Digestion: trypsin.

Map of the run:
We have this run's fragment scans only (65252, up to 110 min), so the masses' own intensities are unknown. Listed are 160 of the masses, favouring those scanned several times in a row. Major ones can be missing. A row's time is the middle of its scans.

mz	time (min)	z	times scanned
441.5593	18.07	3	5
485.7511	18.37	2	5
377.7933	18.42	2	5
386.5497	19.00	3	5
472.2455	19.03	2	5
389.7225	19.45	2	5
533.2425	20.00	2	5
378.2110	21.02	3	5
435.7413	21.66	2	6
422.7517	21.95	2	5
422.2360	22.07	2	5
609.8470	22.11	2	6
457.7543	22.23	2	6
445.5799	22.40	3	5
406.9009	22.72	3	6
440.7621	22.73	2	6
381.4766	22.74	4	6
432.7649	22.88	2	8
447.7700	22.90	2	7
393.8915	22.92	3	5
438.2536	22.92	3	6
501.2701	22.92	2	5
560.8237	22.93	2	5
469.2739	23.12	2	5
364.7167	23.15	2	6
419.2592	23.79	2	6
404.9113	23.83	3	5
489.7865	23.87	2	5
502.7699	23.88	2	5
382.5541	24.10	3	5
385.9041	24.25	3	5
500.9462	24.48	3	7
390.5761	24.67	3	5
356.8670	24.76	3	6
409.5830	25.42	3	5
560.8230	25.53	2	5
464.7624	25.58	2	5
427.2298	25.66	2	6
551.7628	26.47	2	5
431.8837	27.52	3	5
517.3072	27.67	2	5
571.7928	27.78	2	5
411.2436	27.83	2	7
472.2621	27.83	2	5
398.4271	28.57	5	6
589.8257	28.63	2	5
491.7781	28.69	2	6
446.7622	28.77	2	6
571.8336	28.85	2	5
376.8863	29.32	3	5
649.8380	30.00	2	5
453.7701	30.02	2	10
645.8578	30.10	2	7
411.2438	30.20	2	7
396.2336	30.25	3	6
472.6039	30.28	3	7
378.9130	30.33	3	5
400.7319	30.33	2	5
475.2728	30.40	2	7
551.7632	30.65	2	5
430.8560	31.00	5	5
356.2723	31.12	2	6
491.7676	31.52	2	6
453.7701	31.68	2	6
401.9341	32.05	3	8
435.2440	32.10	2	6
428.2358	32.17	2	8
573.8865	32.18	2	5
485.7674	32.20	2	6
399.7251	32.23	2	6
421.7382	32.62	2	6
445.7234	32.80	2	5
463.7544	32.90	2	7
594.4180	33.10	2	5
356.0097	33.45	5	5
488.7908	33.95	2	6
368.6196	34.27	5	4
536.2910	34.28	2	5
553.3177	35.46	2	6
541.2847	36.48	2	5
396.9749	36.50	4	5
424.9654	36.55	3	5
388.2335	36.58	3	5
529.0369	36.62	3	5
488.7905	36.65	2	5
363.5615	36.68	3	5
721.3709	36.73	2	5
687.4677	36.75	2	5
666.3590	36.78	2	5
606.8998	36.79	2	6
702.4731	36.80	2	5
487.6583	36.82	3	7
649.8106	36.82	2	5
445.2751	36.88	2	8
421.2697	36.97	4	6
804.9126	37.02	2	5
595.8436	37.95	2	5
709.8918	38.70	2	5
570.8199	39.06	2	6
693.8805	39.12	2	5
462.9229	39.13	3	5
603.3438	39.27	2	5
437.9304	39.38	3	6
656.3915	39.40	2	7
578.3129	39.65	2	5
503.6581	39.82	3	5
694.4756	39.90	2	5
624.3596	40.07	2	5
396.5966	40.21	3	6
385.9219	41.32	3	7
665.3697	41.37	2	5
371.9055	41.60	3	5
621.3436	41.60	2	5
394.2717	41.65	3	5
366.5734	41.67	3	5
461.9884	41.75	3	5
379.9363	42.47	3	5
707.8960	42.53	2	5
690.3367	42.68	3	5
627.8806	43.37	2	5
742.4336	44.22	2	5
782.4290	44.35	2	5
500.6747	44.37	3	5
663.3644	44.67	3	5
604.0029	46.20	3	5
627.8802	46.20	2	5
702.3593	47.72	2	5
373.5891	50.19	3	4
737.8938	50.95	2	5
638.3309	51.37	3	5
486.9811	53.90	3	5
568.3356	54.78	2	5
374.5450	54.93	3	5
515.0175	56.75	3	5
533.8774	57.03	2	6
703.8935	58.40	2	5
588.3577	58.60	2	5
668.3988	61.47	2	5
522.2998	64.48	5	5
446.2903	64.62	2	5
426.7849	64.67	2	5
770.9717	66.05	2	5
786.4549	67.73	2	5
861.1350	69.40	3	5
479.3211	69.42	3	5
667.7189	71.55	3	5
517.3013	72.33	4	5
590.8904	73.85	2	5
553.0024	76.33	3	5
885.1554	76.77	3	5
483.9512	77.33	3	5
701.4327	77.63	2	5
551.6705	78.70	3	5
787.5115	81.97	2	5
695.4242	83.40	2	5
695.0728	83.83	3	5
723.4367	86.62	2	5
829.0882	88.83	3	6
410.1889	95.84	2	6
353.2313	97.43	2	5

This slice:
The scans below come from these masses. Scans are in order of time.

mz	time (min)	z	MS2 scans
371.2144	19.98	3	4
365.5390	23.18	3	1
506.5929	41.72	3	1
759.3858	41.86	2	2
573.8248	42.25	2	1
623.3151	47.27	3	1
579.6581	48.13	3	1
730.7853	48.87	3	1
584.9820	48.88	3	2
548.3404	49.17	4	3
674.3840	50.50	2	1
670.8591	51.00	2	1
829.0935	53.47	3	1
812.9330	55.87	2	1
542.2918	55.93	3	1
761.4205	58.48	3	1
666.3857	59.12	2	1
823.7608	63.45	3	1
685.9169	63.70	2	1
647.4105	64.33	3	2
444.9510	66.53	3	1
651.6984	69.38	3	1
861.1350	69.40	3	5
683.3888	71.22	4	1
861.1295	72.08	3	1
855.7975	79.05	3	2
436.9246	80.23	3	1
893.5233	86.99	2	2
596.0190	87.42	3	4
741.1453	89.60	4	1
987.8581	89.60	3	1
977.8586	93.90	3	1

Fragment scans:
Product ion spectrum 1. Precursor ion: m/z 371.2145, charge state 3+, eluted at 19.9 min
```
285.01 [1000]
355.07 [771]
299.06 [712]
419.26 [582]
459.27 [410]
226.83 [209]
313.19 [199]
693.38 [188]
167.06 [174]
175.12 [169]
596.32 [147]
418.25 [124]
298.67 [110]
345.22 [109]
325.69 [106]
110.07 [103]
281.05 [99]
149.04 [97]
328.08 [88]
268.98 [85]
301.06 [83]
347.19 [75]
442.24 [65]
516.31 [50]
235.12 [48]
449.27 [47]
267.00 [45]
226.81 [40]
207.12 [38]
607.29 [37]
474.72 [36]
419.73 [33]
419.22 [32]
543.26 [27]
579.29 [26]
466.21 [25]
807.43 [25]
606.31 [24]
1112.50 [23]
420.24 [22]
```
Assignment: [TMTpro]-NPHNAVR - secure, 99%
Peak identities:
- 175.12: y1
- 345.22: y3
- 459.27: y4
- 596.32: y5
- 298.67: y5 2+
- 693.38: y6
- 347.19: y6 2+
- 419.26: b1
- 516.31: b2
- 419.73: b5 2+
- 442.24: y4-NH3
- 579.29: y5-NH3
- 110.07: imm. H

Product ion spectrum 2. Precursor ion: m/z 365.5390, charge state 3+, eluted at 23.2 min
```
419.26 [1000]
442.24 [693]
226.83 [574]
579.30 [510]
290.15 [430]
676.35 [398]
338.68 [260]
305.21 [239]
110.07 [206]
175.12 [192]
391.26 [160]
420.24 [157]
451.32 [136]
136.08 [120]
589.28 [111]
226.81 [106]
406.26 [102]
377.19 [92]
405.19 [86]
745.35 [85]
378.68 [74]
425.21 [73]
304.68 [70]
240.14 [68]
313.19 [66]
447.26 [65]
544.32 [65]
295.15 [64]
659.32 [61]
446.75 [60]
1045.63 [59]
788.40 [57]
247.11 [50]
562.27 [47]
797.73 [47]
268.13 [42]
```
Against scan 1, this peptide measures about 17.03 Da lighter. Recurring here: that scan's b1 and y1. Shifted by that mass, divided by the ion's charge: scan 1's y4 to 442.24, y5 to 579.30, y5 2+ to 290.15, y6 to 676.35, y6 2+ to 338.68.
Assignment: [TMTpro]-NPHN[Ammonia-loss]AVR - uncertain, 60%
Peak identities:
- 175.12: y1
- 442.24: y4
- 579.30: y5
- 290.15: y5 2+
- 676.35: y6
- 338.68: y6 2+
- 419.26: b1
- 425.21: y4-NH3
- 562.27: y5-NH3
- 659.32: y6-NH3
- 391.26: a1
- 268.13: internal-N[Ammonia-loss]AV
- 405.19: internal-HN[Ammonia-loss]AV
- 110.07: imm. H
- 305.21: tag ion

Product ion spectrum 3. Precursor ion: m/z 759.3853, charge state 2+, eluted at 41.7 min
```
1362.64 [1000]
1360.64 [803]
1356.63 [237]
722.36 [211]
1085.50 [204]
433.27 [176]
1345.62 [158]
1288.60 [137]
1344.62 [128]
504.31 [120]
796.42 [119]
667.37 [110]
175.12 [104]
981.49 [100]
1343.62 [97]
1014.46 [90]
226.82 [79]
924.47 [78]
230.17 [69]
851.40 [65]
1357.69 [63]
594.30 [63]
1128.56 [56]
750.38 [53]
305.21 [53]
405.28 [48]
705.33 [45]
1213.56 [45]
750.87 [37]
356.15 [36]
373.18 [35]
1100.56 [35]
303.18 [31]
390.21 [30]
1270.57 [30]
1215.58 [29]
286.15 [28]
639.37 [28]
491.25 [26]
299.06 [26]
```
Assignment: [TMTpro]-QAYEQGFSQR - secure, 99%
Peak identities:
- 175.12: y1
- 303.18: y2
- 390.21: y3
- 594.30: y5
- 722.36: y6
- 851.40: y7
- 1014.46: y8
- 1085.50: y9
- 433.27: b1
- 504.31: b2
- 667.37: b3
- 796.42: b4
- 924.47: b5
- 981.49: b6
- 1128.56: b7
- 1215.58: b8
- 286.15: y2-NH3
- 373.18: y3-NH3
- 705.33: y6-NH3
- 405.28: a1
- 639.37: a3
- 750.38: precursor-H2O 2+
- 750.87: precursor-NH3 2+
- 305.21: tag ion

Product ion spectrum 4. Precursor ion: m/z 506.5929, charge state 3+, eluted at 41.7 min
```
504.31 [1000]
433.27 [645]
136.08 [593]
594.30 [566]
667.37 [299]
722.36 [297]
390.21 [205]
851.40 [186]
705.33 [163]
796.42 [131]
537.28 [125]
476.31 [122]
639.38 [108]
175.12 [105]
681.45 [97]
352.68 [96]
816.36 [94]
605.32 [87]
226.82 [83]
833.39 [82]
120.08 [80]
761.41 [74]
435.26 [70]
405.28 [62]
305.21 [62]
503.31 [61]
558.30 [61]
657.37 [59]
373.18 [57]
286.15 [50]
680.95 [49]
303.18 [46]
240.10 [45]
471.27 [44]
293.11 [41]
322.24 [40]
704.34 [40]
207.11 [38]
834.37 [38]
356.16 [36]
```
The same neutral mass as scan 3, at another charge and at about the same time. The peaks in common include scan 3's b3, b4, y1, y2, y3, y5, y6 and y7.
Assignment: [TMTpro]-QAYEQGFSQR - secure, 99%
Peak identities:
- 175.12: y1
- 303.18: y2
- 390.21: y3
- 537.28: y4
- 594.30: y5
- 722.36: y6
- 851.40: y7
- 433.27: b1
- 504.31: b2
- 667.37: b3
- 796.42: b4
- 286.15: y2-NH3
- 373.18: y3-NH3
- 705.33: y6-NH3
- 352.68: y6-H2O 2+
- 833.39: y7-H2O
- 834.37: y7-NH3
- 405.28: a1
- 476.31: a2
- 639.38: a3
- 293.11: internal-YE
- 120.08: imm. F
- 136.08: imm. Y
- 305.21: tag ion

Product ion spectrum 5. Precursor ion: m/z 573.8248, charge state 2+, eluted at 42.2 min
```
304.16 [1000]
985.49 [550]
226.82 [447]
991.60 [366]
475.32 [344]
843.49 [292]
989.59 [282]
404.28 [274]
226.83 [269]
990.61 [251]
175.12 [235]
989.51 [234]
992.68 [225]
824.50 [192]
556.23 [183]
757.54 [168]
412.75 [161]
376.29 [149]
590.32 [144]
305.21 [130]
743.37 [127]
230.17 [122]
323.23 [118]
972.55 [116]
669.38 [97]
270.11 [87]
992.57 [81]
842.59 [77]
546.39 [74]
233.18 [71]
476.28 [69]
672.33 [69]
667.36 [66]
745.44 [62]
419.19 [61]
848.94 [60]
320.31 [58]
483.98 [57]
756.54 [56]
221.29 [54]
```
Assignment: [TMTpro]-VAVPGDER - favoured, 70%
Peak identities:
- 175.12: y1
- 304.16: y2
- 419.19: y3
- 672.33: y6
- 743.37: y7
- 404.28: b1
- 475.32: b2
- 843.49: b6
- 556.23: y5-NH3
- 376.29: a1
- 546.39: a3
- 270.11: internal-PGD
- 305.21: tag ion

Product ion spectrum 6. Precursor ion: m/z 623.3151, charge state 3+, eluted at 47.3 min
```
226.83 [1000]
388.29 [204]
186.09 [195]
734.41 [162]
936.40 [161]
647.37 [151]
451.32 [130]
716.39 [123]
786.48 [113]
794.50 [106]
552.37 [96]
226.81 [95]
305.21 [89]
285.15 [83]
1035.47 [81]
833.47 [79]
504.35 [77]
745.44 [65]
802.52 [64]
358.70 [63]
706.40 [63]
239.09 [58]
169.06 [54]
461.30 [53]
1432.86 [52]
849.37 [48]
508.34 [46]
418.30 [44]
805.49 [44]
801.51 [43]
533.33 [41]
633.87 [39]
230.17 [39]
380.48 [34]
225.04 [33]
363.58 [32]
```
Assignment: [TMTpro]-LDNSVVSDNTTRNE - secure, 99%
Peak identities:
- 849.37: y7
- 936.40: y8
- 1035.47: y9
- 418.30: b1
- 533.33: b2
- 647.37: b3
- 734.41: b4
- 833.47: b5
- 716.39: b4-H2O
- 706.40: a4
- 305.21: tag ion

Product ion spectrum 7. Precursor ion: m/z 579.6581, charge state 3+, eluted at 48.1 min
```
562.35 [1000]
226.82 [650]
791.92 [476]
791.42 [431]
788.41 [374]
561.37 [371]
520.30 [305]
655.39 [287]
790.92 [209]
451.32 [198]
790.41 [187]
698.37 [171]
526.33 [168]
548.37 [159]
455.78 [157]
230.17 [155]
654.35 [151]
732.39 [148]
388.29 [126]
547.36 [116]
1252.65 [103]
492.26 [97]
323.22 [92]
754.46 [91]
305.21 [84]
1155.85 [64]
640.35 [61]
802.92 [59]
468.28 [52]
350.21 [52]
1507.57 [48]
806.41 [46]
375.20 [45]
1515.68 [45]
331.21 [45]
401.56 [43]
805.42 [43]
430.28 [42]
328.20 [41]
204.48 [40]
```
Assignment: [TMTpro]-YTEERVPQVGVR - secure, 99%
Peak identities:
- 331.21: y3
- 430.28: y4
- 655.39: y6
- 328.20: y6 2+
- 754.46: y7
- 455.78: y8 2+
- 520.30: y9 2+
- 468.28: b1
- 698.37: b3
- 492.26: b5 2+
- 654.35: b8 2+
- 732.39: b10 2+
- 1252.65: y11-NH3
- 305.21: tag ion

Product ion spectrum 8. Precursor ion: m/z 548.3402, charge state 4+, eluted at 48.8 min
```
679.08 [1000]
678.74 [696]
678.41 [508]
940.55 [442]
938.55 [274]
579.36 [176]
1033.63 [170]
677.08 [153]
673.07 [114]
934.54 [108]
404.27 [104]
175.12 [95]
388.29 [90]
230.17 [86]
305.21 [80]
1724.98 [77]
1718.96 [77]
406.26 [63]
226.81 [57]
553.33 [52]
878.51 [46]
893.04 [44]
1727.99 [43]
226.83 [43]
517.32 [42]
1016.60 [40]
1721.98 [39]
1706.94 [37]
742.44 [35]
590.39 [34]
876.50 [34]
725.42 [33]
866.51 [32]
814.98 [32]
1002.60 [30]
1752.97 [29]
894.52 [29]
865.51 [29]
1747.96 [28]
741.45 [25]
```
Assignment: [TMTpro]-TFTAK[TMTpro]PETVK[TMTpro]R - secure, 99%
Peak identities:
- 175.12: y1
- 404.27: y4 2+
- 1033.63: y6
- 517.32: y6 2+
- 893.04: y10 2+
- 406.26: b1
- 553.33: b2
- 725.42: b4
- 579.36: b5 2+
- 590.39: y2-NH3
- 1016.60: y6-NH3
- 305.21: tag ion

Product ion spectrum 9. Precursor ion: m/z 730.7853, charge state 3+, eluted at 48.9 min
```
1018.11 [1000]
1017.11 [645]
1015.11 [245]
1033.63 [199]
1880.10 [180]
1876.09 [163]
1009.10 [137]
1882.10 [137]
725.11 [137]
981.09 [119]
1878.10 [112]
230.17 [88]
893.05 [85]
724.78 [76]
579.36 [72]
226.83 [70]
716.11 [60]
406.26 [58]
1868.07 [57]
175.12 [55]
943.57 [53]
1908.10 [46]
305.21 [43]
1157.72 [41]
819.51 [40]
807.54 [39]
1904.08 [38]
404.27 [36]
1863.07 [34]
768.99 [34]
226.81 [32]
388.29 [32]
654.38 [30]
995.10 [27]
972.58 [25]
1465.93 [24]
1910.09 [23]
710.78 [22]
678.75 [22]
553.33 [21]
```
Same neutral mass as scan 8, in a different charge state and at about the same time. Recurring here: that scan's b1, b2, b5 2+, y1, y4 2+, y6 and y10 2+.
Assignment: [TMTpro]-TFTAK[TMTpro]PETVK[TMTpro]R - secure, 99%
Peak identities:
- 175.12: y1
- 807.54: y4
- 404.27: y4 2+
- 1033.63: y6
- 1465.93: y7
- 768.99: y8 2+
- 819.51: y9 2+
- 893.05: y10 2+
- 406.26: b1
- 553.33: b2
- 654.38: b3
- 1157.72: b5
- 579.36: b5 2+
- 724.78: precursor-H2O 3+
- 725.11: precursor-NH3 3+
- 305.21: tag ion

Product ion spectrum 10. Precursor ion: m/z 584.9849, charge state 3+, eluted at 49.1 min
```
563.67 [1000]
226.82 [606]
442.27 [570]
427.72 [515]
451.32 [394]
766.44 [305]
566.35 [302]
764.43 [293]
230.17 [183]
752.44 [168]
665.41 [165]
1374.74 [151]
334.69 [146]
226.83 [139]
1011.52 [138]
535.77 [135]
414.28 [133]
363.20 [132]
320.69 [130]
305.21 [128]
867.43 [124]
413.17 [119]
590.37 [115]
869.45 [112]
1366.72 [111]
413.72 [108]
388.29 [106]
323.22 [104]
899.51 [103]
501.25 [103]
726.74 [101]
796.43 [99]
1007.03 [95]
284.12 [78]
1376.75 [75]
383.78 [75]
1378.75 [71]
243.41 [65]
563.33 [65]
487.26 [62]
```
Assignment: [TMTpro]-HPEGEFSVDK[TMTpro] - secure, 99%
Peak identities:
- 451.32: y1
- 566.35: y2
- 665.41: y3
- 752.44: y4
- 899.51: y5
- 442.27: b1
- 334.69: b3 2+
- 363.20: b4 2+
- 427.72: b5 2+
- 501.25: b6 2+
- 1011.52: y6-NH3
- 535.77: b7-H2O 2+
- 414.28: a1
- 284.12: internal-PEG
- 413.17: internal-PEGE
- 305.21: tag ion

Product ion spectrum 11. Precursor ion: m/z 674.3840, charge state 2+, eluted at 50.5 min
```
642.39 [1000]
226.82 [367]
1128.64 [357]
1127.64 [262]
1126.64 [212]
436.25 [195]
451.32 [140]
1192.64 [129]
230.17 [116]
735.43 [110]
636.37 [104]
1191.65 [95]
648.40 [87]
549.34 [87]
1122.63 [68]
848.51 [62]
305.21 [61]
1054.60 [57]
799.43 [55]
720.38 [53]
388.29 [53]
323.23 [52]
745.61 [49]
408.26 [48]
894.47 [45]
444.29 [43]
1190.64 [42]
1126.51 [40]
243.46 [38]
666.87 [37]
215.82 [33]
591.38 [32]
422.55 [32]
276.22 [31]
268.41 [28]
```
Assignment: [TMTpro]-MLSGGM[Oxidation]K[TMTpro] - probable, 90%
Peak identities:
- 451.32: y1
- 799.43: y5
- 436.25: b1
- 549.34: b2
- 636.37: b3
- 591.38: y3-CH4SO
- 648.40: y4-CH4SO
- 735.43: y5-CH4SO
- 848.51: y6-CH4SO
- 408.26: a1
- 642.39: precursor-CH4SO 2+
- 305.21: tag ion

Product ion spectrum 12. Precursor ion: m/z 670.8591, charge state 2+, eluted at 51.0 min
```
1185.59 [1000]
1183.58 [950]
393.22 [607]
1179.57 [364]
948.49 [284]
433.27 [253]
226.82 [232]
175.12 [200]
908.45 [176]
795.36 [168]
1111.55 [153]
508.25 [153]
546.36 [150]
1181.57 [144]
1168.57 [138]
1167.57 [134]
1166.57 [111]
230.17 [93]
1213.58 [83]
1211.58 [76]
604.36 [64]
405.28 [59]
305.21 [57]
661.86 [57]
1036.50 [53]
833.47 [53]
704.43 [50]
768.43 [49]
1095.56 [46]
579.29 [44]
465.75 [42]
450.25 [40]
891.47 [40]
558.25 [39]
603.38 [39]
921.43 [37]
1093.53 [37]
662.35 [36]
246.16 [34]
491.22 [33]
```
Assignment: [TMTpro]-QIGTEDFAR - secure, 99%
Peak identities:
- 175.12: y1
- 246.16: y2
- 393.22: y3
- 508.25: y4
- 795.36: y7
- 908.45: y8
- 433.27: b1
- 546.36: b2
- 603.38: b3
- 704.43: b4
- 833.47: b5
- 948.49: b6
- 1095.56: b7
- 491.22: y4-NH3
- 405.28: a1
- 661.86: precursor-H2O 2+
- 662.35: precursor-NH3 2+
- 305.21: tag ion

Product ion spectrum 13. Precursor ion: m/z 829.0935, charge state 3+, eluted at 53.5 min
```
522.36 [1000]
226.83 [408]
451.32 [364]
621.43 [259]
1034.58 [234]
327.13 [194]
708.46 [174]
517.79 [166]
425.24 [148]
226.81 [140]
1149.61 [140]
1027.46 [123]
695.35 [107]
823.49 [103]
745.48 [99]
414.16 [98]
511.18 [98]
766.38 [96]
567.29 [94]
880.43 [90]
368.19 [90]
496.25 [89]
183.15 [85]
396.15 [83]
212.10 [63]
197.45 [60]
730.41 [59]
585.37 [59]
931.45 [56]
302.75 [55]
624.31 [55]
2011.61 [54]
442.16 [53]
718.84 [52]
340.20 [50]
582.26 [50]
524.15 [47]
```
Assignment: GAAPAAGGAAAGGM[Oxidation]PLVDPNDSVAK[TMTpro] - secure, 98%
Peak identities:
- 451.32: y1
- 522.36: y2
- 621.43: y3
- 708.46: y4
- 823.49: y5
- 1034.58: y7
- 517.79: y7 2+
- 1149.61: y8
- 368.19: b5
- 496.25: b7
- 624.31: b9
- 695.35: b10
- 766.38: b11
- 880.43: b13
- 1027.46: b14
- 340.20: a5
- 212.10: internal-PN
- 327.13: internal-DPN
- 414.16: internal-PNDS
- 425.24: internal-PLVD
- 442.16: internal-DPND

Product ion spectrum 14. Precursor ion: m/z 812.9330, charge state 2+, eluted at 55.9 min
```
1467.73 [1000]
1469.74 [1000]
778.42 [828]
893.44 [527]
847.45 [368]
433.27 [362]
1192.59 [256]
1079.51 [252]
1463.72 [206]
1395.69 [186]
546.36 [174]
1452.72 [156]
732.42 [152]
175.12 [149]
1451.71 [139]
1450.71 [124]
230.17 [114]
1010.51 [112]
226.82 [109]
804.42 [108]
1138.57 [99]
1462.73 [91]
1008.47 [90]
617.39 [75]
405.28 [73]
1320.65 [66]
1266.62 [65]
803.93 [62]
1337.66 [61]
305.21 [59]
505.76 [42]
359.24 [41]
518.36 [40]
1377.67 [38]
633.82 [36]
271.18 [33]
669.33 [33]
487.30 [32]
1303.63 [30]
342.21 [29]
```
Assignment: [TMTpro]-QIADDYQQALR - secure, 99%
Peak identities:
- 175.12: y1
- 359.24: y3
- 487.30: y4
- 778.42: y6
- 893.44: y7
- 1008.47: y8
- 1079.51: y9
- 1192.59: y10
- 433.27: b1
- 546.36: b2
- 617.39: b3
- 732.42: b4
- 847.45: b5
- 1010.51: b6
- 1138.57: b7
- 1266.62: b8
- 1337.66: b9
- 271.18: y2-NH3
- 342.21: y3-NH3
- 405.28: a1
- 518.36: a2
- 803.93: precursor-H2O 2+
- 804.42: precursor-NH3 2+
- 305.21: tag ion

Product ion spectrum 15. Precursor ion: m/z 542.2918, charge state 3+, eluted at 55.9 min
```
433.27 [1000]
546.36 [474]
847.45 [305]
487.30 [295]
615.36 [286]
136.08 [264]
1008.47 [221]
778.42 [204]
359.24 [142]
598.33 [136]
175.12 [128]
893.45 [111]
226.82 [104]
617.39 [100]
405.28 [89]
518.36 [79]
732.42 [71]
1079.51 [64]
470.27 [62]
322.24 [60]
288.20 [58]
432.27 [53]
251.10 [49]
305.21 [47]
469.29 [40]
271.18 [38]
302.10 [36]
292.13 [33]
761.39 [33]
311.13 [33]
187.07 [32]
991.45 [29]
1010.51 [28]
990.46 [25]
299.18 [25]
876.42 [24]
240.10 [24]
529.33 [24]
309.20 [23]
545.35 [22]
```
Same neutral mass as scan 14, in a different charge state and at about the same time. Recurring here: that scan's b6, y1, y3, y4, y6, y7, y8 and y9.
Assignment: [TMTpro]-QIADDYQQALR - secure, 99%
Peak identities:
- 175.12: y1
- 288.20: y2
- 359.24: y3
- 487.30: y4
- 615.36: y5
- 778.42: y6
- 893.45: y7
- 1008.47: y8
- 1079.51: y9
- 433.27: b1
- 546.36: b2
- 617.39: b3
- 732.42: b4
- 847.45: b5
- 1010.51: b6
- 271.18: y2-NH3
- 469.29: y4-H2O
- 470.27: y4-NH3
- 598.33: y5-NH3
- 761.39: y6-NH3
- 876.42: y7-NH3
- 990.46: y8-H2O
- 991.45: y8-NH3
- 529.33: b2-NH3
- 405.28: a1
- 518.36: a2
- 187.07: internal-AD
- 292.13: internal-YQ
- 302.10: internal-ADD
- 136.08: imm. Y
- 305.21: tag ion

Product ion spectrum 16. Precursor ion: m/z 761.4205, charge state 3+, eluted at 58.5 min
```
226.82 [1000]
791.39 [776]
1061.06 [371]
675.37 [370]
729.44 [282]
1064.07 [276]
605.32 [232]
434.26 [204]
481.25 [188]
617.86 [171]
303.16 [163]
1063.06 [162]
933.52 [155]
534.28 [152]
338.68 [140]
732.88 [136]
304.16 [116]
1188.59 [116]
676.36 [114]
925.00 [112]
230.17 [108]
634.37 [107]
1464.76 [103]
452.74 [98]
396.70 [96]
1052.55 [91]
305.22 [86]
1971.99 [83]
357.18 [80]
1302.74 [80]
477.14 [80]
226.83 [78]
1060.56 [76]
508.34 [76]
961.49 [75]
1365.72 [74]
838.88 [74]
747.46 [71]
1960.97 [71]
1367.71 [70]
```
Assignment: [TMTpro]-EISIAN[Deamidated]DK[TMTpro]LQQEER - secure, 99%
Peak identities:
- 304.16: y2
- 617.86: y7 2+
- 675.37: y8 2+
- 1464.76: y9
- 732.88: y9 2+
- 925.00: y13 2+
- 434.26: b1
- 634.37: b3
- 747.46: b4
- 933.52: b6
- 729.44: b4-H2O
- 305.22: tag ion

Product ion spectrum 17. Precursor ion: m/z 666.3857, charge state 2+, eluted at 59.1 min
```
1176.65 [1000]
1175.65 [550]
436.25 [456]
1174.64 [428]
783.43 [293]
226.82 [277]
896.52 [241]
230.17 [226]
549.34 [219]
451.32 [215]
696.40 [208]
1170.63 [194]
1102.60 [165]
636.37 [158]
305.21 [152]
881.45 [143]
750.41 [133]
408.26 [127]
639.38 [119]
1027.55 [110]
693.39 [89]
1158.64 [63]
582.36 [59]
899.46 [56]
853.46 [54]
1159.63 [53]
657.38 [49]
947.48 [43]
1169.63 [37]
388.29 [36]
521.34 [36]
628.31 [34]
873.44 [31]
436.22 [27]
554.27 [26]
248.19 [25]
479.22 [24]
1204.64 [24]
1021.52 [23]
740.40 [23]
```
Relative to scan 11, the neutral mass is about 16.00 Da lighter. Shared peaks include that scan's b1, b2, b3 and y1. Shifted by that mass: scan 11's y5 to 783.43.
Assignment: [TMTpro]-MLSGGMK[TMTpro] - secure, 99%
Peak identities:
- 451.32: y1
- 582.36: y2
- 639.38: y3
- 696.40: y4
- 783.43: y5
- 896.52: y6
- 436.25: b1
- 549.34: b2
- 636.37: b3
- 693.39: b4
- 750.41: b5
- 881.45: b6
- 408.26: a1
- 521.34: a2
- 853.46: a6
- 657.38: precursor-H2O 2+
- 305.21: tag ion

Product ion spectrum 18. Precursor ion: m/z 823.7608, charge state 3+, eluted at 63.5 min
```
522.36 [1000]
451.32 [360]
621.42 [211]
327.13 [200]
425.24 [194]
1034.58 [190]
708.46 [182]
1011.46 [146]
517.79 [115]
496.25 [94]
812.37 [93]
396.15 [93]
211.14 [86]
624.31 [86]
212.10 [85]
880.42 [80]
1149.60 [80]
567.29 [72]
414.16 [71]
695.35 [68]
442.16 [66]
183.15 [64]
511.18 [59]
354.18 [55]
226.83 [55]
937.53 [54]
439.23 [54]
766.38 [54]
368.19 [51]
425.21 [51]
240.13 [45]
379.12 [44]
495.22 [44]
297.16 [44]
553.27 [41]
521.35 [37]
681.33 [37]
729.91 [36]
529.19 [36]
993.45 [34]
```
Relative to scan 13, this peptide measures about 16.00 Da lighter. Recurring here: that scan's b13, y1, y2, y3, y4, y7, y7 2+ and y8. Moved by the same mass: that scan's b14 to 1011.46.
Assignment: GAAPAAGGAAAGGMPLVDPNDSVAK[TMTpro] - secure, 99%
Peak identities:
- 451.32: y1
- 522.36: y2
- 621.42: y3
- 708.46: y4
- 937.53: y6
- 1034.58: y7
- 517.79: y7 2+
- 1149.60: y8
- 729.91: y11 2+
- 297.16: b4
- 368.19: b5
- 439.23: b6
- 496.25: b7
- 553.27: b8
- 624.31: b9
- 695.35: b10
- 766.38: b11
- 880.42: b13
- 1011.46: b14
- 993.45: b14-H2O
- 183.15: internal-PL-CO
- 211.14: internal-PL
- 212.10: internal-PN
- 240.13: internal-AAP
- 327.13: internal-DPN
- 354.18: internal-PAAGG
- 414.16: internal-PNDS
- 425.21: internal-PAAGGA
- 425.24: internal-PLVD
- 442.16: internal-DPND

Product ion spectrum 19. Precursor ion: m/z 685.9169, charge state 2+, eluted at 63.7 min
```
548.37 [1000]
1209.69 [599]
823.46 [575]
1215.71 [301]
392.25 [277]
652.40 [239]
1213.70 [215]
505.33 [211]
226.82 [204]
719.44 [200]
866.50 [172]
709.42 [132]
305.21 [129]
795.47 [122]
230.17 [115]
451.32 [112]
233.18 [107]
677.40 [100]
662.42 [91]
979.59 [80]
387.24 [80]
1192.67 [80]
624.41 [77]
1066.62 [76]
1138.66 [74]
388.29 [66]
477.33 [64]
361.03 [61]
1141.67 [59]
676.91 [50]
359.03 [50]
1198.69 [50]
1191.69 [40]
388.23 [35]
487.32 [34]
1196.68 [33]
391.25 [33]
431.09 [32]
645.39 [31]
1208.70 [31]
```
Assignment: [TMTpro]-SLFGNPK[TMTpro] - secure, 99%
Peak identities:
- 451.32: y1
- 548.37: y2
- 662.42: y3
- 719.44: y4
- 866.50: y5
- 979.59: y6
- 392.25: b1
- 505.33: b2
- 652.40: b3
- 709.42: b4
- 823.46: b5
- 645.39: y3-NH3
- 487.32: b2-H2O
- 477.33: a2
- 624.41: a3
- 795.47: a5
- 676.91: precursor-H2O 2+
- 677.40: precursor-NH3 2+
- 305.21: tag ion

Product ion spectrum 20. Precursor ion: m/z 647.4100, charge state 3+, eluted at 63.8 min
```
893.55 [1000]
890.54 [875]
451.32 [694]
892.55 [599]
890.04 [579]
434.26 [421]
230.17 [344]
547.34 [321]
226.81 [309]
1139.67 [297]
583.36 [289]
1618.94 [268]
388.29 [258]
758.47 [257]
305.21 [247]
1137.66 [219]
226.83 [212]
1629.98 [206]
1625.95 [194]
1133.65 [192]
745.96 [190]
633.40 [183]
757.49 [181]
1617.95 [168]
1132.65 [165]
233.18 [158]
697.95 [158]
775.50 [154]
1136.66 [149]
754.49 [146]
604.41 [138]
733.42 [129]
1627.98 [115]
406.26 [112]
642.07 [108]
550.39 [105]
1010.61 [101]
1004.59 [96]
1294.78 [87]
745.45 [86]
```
Assignment: [TMTpro]-ELWK[TMTpro]QPVK[TMTpro] - secure, 99%
Peak identities:
- 451.32: y1
- 550.39: y2
- 775.50: y4
- 604.41: y5 2+
- 434.26: b1
- 547.34: b2
- 733.42: b3
- 583.36: b4 2+
- 745.45: b7 2+
- 757.49: y4-H2O
- 758.47: y4-NH3
- 406.26: a1
- 305.21: tag ion

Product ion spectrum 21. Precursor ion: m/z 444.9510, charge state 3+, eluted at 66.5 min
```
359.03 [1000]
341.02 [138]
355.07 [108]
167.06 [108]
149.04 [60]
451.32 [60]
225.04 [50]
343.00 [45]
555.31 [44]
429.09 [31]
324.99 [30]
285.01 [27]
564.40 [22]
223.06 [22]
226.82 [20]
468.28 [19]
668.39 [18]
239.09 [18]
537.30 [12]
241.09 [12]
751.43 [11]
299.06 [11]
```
Assignment: not identified

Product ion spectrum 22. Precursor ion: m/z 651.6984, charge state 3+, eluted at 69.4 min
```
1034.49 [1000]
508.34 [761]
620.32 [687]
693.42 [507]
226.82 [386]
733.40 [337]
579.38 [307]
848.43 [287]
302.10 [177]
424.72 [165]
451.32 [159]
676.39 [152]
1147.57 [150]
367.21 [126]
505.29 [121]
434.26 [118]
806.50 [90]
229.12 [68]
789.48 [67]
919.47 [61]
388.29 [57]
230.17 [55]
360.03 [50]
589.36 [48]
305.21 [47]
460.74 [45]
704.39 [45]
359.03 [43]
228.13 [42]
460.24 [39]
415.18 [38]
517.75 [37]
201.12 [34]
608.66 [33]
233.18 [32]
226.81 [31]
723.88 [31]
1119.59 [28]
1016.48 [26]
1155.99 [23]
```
Assignment: [TMTpro]-EADIDADLINAGK[TMTpro] - secure, 99%
Peak identities:
- 451.32: y1
- 508.34: y2
- 579.38: y3
- 693.42: y4
- 806.50: y5
- 434.26: b1
- 505.29: b2
- 620.32: b3
- 733.40: b4
- 848.43: b5
- 919.47: b6
- 1034.49: b7
- 1147.57: b8
- 676.39: y4-NH3
- 789.48: y5-NH3
- 1016.48: b7-H2O
- 1119.59: a8
- 201.12: internal-DI-CO
- 228.13: internal-IN
- 229.12: internal-DI
- 302.10: internal-DAD
- 415.18: internal-ADID
- 305.21: tag ion

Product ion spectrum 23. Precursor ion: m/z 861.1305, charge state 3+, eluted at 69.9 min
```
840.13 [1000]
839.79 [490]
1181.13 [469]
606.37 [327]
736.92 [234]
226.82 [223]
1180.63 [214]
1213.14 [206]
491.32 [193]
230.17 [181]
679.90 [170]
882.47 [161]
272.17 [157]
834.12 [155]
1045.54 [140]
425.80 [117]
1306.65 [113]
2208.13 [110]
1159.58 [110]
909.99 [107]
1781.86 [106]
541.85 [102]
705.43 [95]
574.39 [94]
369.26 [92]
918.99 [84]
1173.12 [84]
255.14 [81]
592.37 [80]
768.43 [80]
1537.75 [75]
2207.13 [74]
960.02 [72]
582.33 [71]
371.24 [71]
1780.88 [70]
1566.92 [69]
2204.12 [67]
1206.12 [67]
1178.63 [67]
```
Assignment: [TMTpro]-K[TMTpro]LMTEFNYNSVM[Oxidation]QVPR - secure, 99%
Peak identities:
- 272.17: y2
- 371.24: y3
- 369.26: b1 2+
- 425.80: b2 2+
- 491.32: b3 2+
- 541.85: b4 2+
- 606.37: b5 2+
- 679.90: b6 2+
- 736.92: b7 2+
- 918.99: b10 2+
- 255.14: y2-NH3
- 582.33: y5-CH4SO
- 768.43: y7-CH4SO
- 882.47: y8-CH4SO
- 1045.54: y9-CH4SO
- 1159.58: y10-CH4SO
- 1306.65: y11-CH4SO
- 1780.88: y15-CH4SO
- 909.99: b10-H2O 2+
- 839.79: precursor-CH4SO 3+
- 840.13: precursor-CH4SO 3+ M+1
- 1781.86: y15-CH4SO M+1

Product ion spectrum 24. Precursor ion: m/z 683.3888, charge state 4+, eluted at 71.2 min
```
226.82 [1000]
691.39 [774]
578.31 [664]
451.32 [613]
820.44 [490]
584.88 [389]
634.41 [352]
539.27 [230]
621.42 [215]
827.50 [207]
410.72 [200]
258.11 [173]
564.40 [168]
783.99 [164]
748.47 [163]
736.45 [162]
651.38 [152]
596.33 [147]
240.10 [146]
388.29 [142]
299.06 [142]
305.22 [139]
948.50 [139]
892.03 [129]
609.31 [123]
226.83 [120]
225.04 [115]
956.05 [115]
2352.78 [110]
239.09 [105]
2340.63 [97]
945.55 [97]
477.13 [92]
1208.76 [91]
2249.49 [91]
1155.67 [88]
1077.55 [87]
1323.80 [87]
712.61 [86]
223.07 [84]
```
Assignment: [TMTpro]-SGEIEQESAEVVK[TMTpro]DGLK[TMTpro] - secure, 99%
Peak identities:
- 451.32: y1
- 564.40: y2
- 621.42: y3
- 736.45: y4
- 584.88: y5 2+
- 634.41: y6 2+
- 748.47: y8 2+
- 783.99: y9 2+
- 827.50: y10 2+
- 892.03: y11 2+
- 956.05: y12 2+
- 578.31: b3
- 691.39: b4
- 820.44: b5
- 948.50: b6
- 1077.55: b7
- 240.10: internal-EQ-H2O
- 258.11: internal-EQ
- 305.22: tag ion

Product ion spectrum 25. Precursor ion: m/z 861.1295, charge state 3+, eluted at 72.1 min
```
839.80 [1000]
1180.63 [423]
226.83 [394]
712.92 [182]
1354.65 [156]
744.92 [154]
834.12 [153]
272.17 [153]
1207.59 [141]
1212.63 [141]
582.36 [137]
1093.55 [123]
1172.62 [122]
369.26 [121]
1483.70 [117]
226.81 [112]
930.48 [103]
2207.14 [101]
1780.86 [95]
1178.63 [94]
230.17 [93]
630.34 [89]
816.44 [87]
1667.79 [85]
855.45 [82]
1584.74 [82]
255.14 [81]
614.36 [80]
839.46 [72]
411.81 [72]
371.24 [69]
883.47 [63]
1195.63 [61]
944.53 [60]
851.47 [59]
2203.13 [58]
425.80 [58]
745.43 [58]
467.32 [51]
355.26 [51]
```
Same precursor as scan 23, but 2 min later. A modification may sit on another residue here, which would move the fragments between the two sites. Recurring here: that scan's b1 2+, b2 2+, y2 and y3.
Assignment: [TMTpro]-K[TMTpro]LM[Oxidation]TEFNYNSVMQVPR - secure, 99%
Peak identities:
- 272.17: y2
- 371.24: y3
- 630.34: y5
- 816.44: y7
- 930.48: y8
- 1093.55: y9
- 1207.59: y10
- 1354.65: y11
- 1483.70: y12
- 1584.74: y13
- 369.26: b1 2+
- 425.80: b2 2+
- 614.36: b5 2+
- 744.92: b7 2+
- 883.47: b9 2+
- 255.14: y2-NH3
- 1667.79: y14-CH4SO
- 1780.86: y15-CH4SO
- 1195.63: b15-NH3 2+
- 839.80: precursor-CH4SO 3+
- 855.45: precursor-NH3 3+

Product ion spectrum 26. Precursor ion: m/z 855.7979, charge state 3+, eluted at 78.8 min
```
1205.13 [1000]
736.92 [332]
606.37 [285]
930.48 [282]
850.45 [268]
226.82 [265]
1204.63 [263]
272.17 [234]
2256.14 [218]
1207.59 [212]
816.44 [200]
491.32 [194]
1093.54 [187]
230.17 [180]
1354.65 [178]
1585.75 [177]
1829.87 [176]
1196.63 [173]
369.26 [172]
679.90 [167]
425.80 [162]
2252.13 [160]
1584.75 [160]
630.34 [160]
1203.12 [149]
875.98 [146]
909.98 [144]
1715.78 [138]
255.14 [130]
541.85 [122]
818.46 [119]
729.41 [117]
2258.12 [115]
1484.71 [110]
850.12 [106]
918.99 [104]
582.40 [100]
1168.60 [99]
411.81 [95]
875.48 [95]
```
Against scan 25, the neutral mass is about 15.99 Da lighter. Shared peaks include scan 25's y2, y5, y7, y8, y9, y10, y11 and y13. Moved by the same mass, divided by the ion's charge: that scan's b5 2+ to 606.37, b7 2+ to 736.92, b9 2+ to 875.48.
Assignment: [TMTpro]-K[TMTpro]LMTEFNYNSVMQVPR - secure, 99%
Peak identities:
- 272.17: y2
- 630.34: y5
- 729.41: y6
- 816.44: y7
- 930.48: y8
- 1093.54: y9
- 1207.59: y10
- 1354.65: y11
- 1584.75: y13
- 1715.78: y14
- 369.26: b1 2+
- 425.80: b2 2+
- 491.32: b3 2+
- 541.85: b4 2+
- 606.37: b5 2+
- 679.90: b6 2+
- 736.92: b7 2+
- 818.46: b8 2+
- 875.48: b9 2+
- 918.99: b10 2+
- 255.14: y2-NH3
- 909.98: b10-H2O 2+
- 850.12: precursor-NH3 3+
- 850.45: precursor-NH3 3+ M+1
- 875.98: b9 2+ M+1
- 1585.75: y13 M+1

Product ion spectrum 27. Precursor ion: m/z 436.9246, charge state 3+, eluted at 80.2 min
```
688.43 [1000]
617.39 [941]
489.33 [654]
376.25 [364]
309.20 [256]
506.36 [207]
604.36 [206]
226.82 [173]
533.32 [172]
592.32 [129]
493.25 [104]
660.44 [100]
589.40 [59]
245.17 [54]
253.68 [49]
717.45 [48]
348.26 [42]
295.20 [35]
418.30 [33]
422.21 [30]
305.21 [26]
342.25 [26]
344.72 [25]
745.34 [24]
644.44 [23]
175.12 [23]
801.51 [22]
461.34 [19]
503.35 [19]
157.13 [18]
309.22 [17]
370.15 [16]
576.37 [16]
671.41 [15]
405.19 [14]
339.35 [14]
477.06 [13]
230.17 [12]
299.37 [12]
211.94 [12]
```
Assignment: [TMTpro]-LDAIVAW[Trp->Kynurenin]GR - probable, 90%
Peak identities:
- 175.12: y1
- 422.21: y3
- 493.25: y4
- 592.32: y5
- 418.30: b1
- 533.32: b2
- 604.36: b3
- 717.45: b4
- 405.19: y3-NH3
- 576.37: a3
- 305.21: tag ion

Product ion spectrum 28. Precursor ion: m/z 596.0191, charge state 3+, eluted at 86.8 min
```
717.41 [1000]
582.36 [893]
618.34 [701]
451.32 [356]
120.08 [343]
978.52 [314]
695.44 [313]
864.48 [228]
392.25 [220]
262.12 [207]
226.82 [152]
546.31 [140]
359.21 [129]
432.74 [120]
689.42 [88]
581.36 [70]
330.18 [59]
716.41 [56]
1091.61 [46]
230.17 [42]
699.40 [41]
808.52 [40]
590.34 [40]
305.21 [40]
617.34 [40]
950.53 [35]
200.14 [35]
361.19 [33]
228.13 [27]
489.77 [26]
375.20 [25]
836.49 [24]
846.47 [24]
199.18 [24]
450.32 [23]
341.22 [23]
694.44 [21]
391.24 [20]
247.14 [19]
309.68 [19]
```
Assignment: [TMTpro]-SPEVFNLIMK[TMTpro] - secure, 99%
Peak identities:
- 451.32: y1
- 582.36: y2
- 695.44: y3
- 808.52: y4
- 392.25: b1
- 618.34: b3
- 717.41: b4
- 864.48: b5
- 978.52: b6
- 1091.61: b7
- 699.40: b4-H2O
- 846.47: b5-H2O
- 689.42: a4
- 836.49: a5
- 950.53: a6
- 590.34: precursor-NH3 3+
- 200.14: internal-NL-CO
- 228.13: internal-NL
- 247.14: internal-VF
- 262.12: internal-FN
- 341.22: internal-NLI
- 361.19: internal-VFN
- 375.20: internal-FNL
- 120.08: imm. F
- 305.21: tag ion

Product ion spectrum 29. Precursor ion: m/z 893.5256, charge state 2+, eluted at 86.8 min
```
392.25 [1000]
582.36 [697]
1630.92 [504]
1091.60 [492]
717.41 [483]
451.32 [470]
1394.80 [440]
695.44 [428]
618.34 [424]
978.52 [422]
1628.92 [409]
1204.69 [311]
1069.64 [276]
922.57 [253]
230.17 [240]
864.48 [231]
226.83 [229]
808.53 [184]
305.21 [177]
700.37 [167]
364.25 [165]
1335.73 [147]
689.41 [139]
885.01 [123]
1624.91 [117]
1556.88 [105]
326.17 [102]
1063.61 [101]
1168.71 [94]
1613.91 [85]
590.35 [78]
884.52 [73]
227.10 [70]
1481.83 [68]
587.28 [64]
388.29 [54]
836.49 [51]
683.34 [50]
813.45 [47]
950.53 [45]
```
The same neutral mass as scan 28, in a different charge state and at about the same time. The peaks in common include scan 28's b4, b5, b6, b7, y1, y2, y3 and y4.
Assignment: [TMTpro]-SPEVFNLIMK[TMTpro] - secure, 99%
Peak identities:
- 451.32: y1
- 582.36: y2
- 695.44: y3
- 808.53: y4
- 922.57: y5
- 1069.64: y6
- 1168.71: y7
- 1394.80: y9
- 392.25: b1
- 618.34: b3
- 717.41: b4
- 864.48: b5
- 978.52: b6
- 1091.60: b7
- 1204.69: b8
- 1335.73: b9
- 364.25: a1
- 590.35: a3
- 689.41: a4
- 836.49: a5
- 950.53: a6
- 1063.61: a7
- 884.52: precursor-H2O 2+
- 885.01: precursor-NH3 2+
- 227.10: internal-PE
- 326.17: internal-PEV
- 587.28: internal-PEVFN
- 700.37: internal-PEVFNL
- 305.21: tag ion

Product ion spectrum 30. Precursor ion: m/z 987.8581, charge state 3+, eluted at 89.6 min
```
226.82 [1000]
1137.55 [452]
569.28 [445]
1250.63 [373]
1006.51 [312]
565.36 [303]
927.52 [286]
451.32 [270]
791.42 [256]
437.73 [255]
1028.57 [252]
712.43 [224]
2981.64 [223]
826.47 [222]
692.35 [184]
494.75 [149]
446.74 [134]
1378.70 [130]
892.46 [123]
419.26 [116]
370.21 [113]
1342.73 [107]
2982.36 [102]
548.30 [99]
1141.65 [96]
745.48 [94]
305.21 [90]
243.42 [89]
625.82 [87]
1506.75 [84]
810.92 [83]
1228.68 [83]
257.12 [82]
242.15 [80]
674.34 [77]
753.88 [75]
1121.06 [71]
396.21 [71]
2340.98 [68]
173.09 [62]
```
Assignment: [TMTpro]-NEGSVTNMIQQLNSLTTNFNK[TMTpro] - secure, 99%
Peak identities:
- 451.32: y1
- 565.36: y2
- 712.43: y3
- 826.47: y4
- 927.52: y5
- 1028.57: y6
- 1141.65: y7
- 1228.68: y8
- 1342.73: y9
- 419.26: b1
- 548.30: b2
- 692.35: b4
- 791.42: b5
- 892.46: b6
- 1006.51: b7
- 1137.55: b8
- 1250.63: b9
- 1378.70: b10
- 1506.75: b11
- 674.34: b4-H2O
- 242.15: internal-IQ
- 257.12: internal-QQ
- 370.21: internal-IQQ
- 305.21: tag ion

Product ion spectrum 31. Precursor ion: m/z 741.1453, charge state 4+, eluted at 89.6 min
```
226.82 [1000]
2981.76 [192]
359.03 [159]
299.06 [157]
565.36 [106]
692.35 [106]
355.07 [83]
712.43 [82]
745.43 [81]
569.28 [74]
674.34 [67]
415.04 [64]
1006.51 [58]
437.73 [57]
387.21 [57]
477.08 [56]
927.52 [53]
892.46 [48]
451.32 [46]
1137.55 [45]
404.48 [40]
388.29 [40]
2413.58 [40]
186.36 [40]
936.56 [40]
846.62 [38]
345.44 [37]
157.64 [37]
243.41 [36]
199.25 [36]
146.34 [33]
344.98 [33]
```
Same neutral mass as scan 30, at another charge and at about the same time. Recurring here: that scan's b4, b6, b7, b8, y1, y2, y3 and y5.
Assignment: [TMTpro]-NEGSVTNMIQQLNSLTTNFNK[TMTpro] - probable, 90%
Peak identities:
- 451.32: y1
- 565.36: y2
- 712.43: y3
- 927.52: y5
- 692.35: b4
- 892.46: b6
- 1006.51: b7
- 1137.55: b8
- 674.34: b4-H2O

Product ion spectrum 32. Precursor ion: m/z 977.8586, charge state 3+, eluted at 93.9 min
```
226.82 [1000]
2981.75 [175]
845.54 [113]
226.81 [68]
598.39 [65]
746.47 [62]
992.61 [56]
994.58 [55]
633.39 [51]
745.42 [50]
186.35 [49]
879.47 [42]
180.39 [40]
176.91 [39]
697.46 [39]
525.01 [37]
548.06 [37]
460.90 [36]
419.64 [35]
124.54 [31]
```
Assignment: [TMTpro]-ITNIVFMGMGEPLDNPEAVFK[TMTpro] via the M+1 peak - probable, 90%
Peak identities:
- 598.39: y2
- 697.46: y3
- 994.58: y6
- 633.39: b3
- 746.47: b4
- 845.54: b5
- 992.61: b6

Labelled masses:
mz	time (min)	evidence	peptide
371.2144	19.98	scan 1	[TMTpro]-NPHNAVR
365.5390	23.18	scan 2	[TMTpro]-NPHN[Ammonia-loss]AVR (uncertain)
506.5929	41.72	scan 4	[TMTpro]-QAYEQGFSQR
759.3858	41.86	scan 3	[TMTpro]-QAYEQGFSQR
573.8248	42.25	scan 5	[TMTpro]-VAVPGDER (uncertain)
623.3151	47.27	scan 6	[TMTpro]-LDNSVVSDNTTRNE
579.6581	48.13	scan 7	[TMTpro]-YTEERVPQVGVR
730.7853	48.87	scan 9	[TMTpro]-TFTAK[TMTpro]PETVK[TMTpro]R
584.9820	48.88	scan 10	[TMTpro]-HPEGEFSVDK[TMTpro]
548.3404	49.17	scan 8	[TMTpro]-TFTAK[TMTpro]PETVK[TMTpro]R
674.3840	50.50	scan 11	[TMTpro]-MLSGGM[Oxidation]K[TMTpro]
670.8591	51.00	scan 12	[TMTpro]-QIGTEDFAR
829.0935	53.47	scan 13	GAAPAAGGAAAGGM[Oxidation]PLVDPNDSVAK[TMTpro]
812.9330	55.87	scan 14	[TMTpro]-QIADDYQQALR
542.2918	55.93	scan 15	[TMTpro]-QIADDYQQALR
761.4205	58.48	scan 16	[TMTpro]-EISIAN[Deamidated]DK[TMTpro]LQQEER
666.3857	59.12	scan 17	[TMTpro]-MLSGGMK[TMTpro]
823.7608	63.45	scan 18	GAAPAAGGAAAGGMPLVDPNDSVAK[TMTpro]
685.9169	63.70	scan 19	[TMTpro]-SLFGNPK[TMTpro]
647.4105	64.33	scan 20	[TMTpro]-ELWK[TMTpro]QPVK[TMTpro]
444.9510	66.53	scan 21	unassigned
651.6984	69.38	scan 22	[TMTpro]-EADIDADLINAGK[TMTpro]
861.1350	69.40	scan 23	[TMTpro]-K[TMTpro]LMTEFNYNSVM[Oxidation]QVPR
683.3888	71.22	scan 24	[TMTpro]-SGEIEQESAEVVK[TMTpro]DGLK[TMTpro]
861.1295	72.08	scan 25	[TMTpro]-K[TMTpro]LM[Oxidation]TEFNYNSVMQVPR
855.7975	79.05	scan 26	[TMTpro]-K[TMTpro]LMTEFNYNSVMQVPR
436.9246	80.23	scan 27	[TMTpro]-LDAIVAW[Trp->Kynurenin]GR
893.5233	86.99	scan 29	[TMTpro]-SPEVFNLIMK[TMTpro]
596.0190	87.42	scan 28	[TMTpro]-SPEVFNLIMK[TMTpro]
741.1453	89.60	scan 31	[TMTpro]-NEGSVTNMIQQLNSLTTNFNK[TMTpro]
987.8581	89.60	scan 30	[TMTpro]-NEGSVTNMIQQLNSLTTNFNK[TMTpro]
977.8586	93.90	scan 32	[TMTpro]-ITNIVFMGMGEPLDNPEAVFK[TMTpro] via the M+1 peak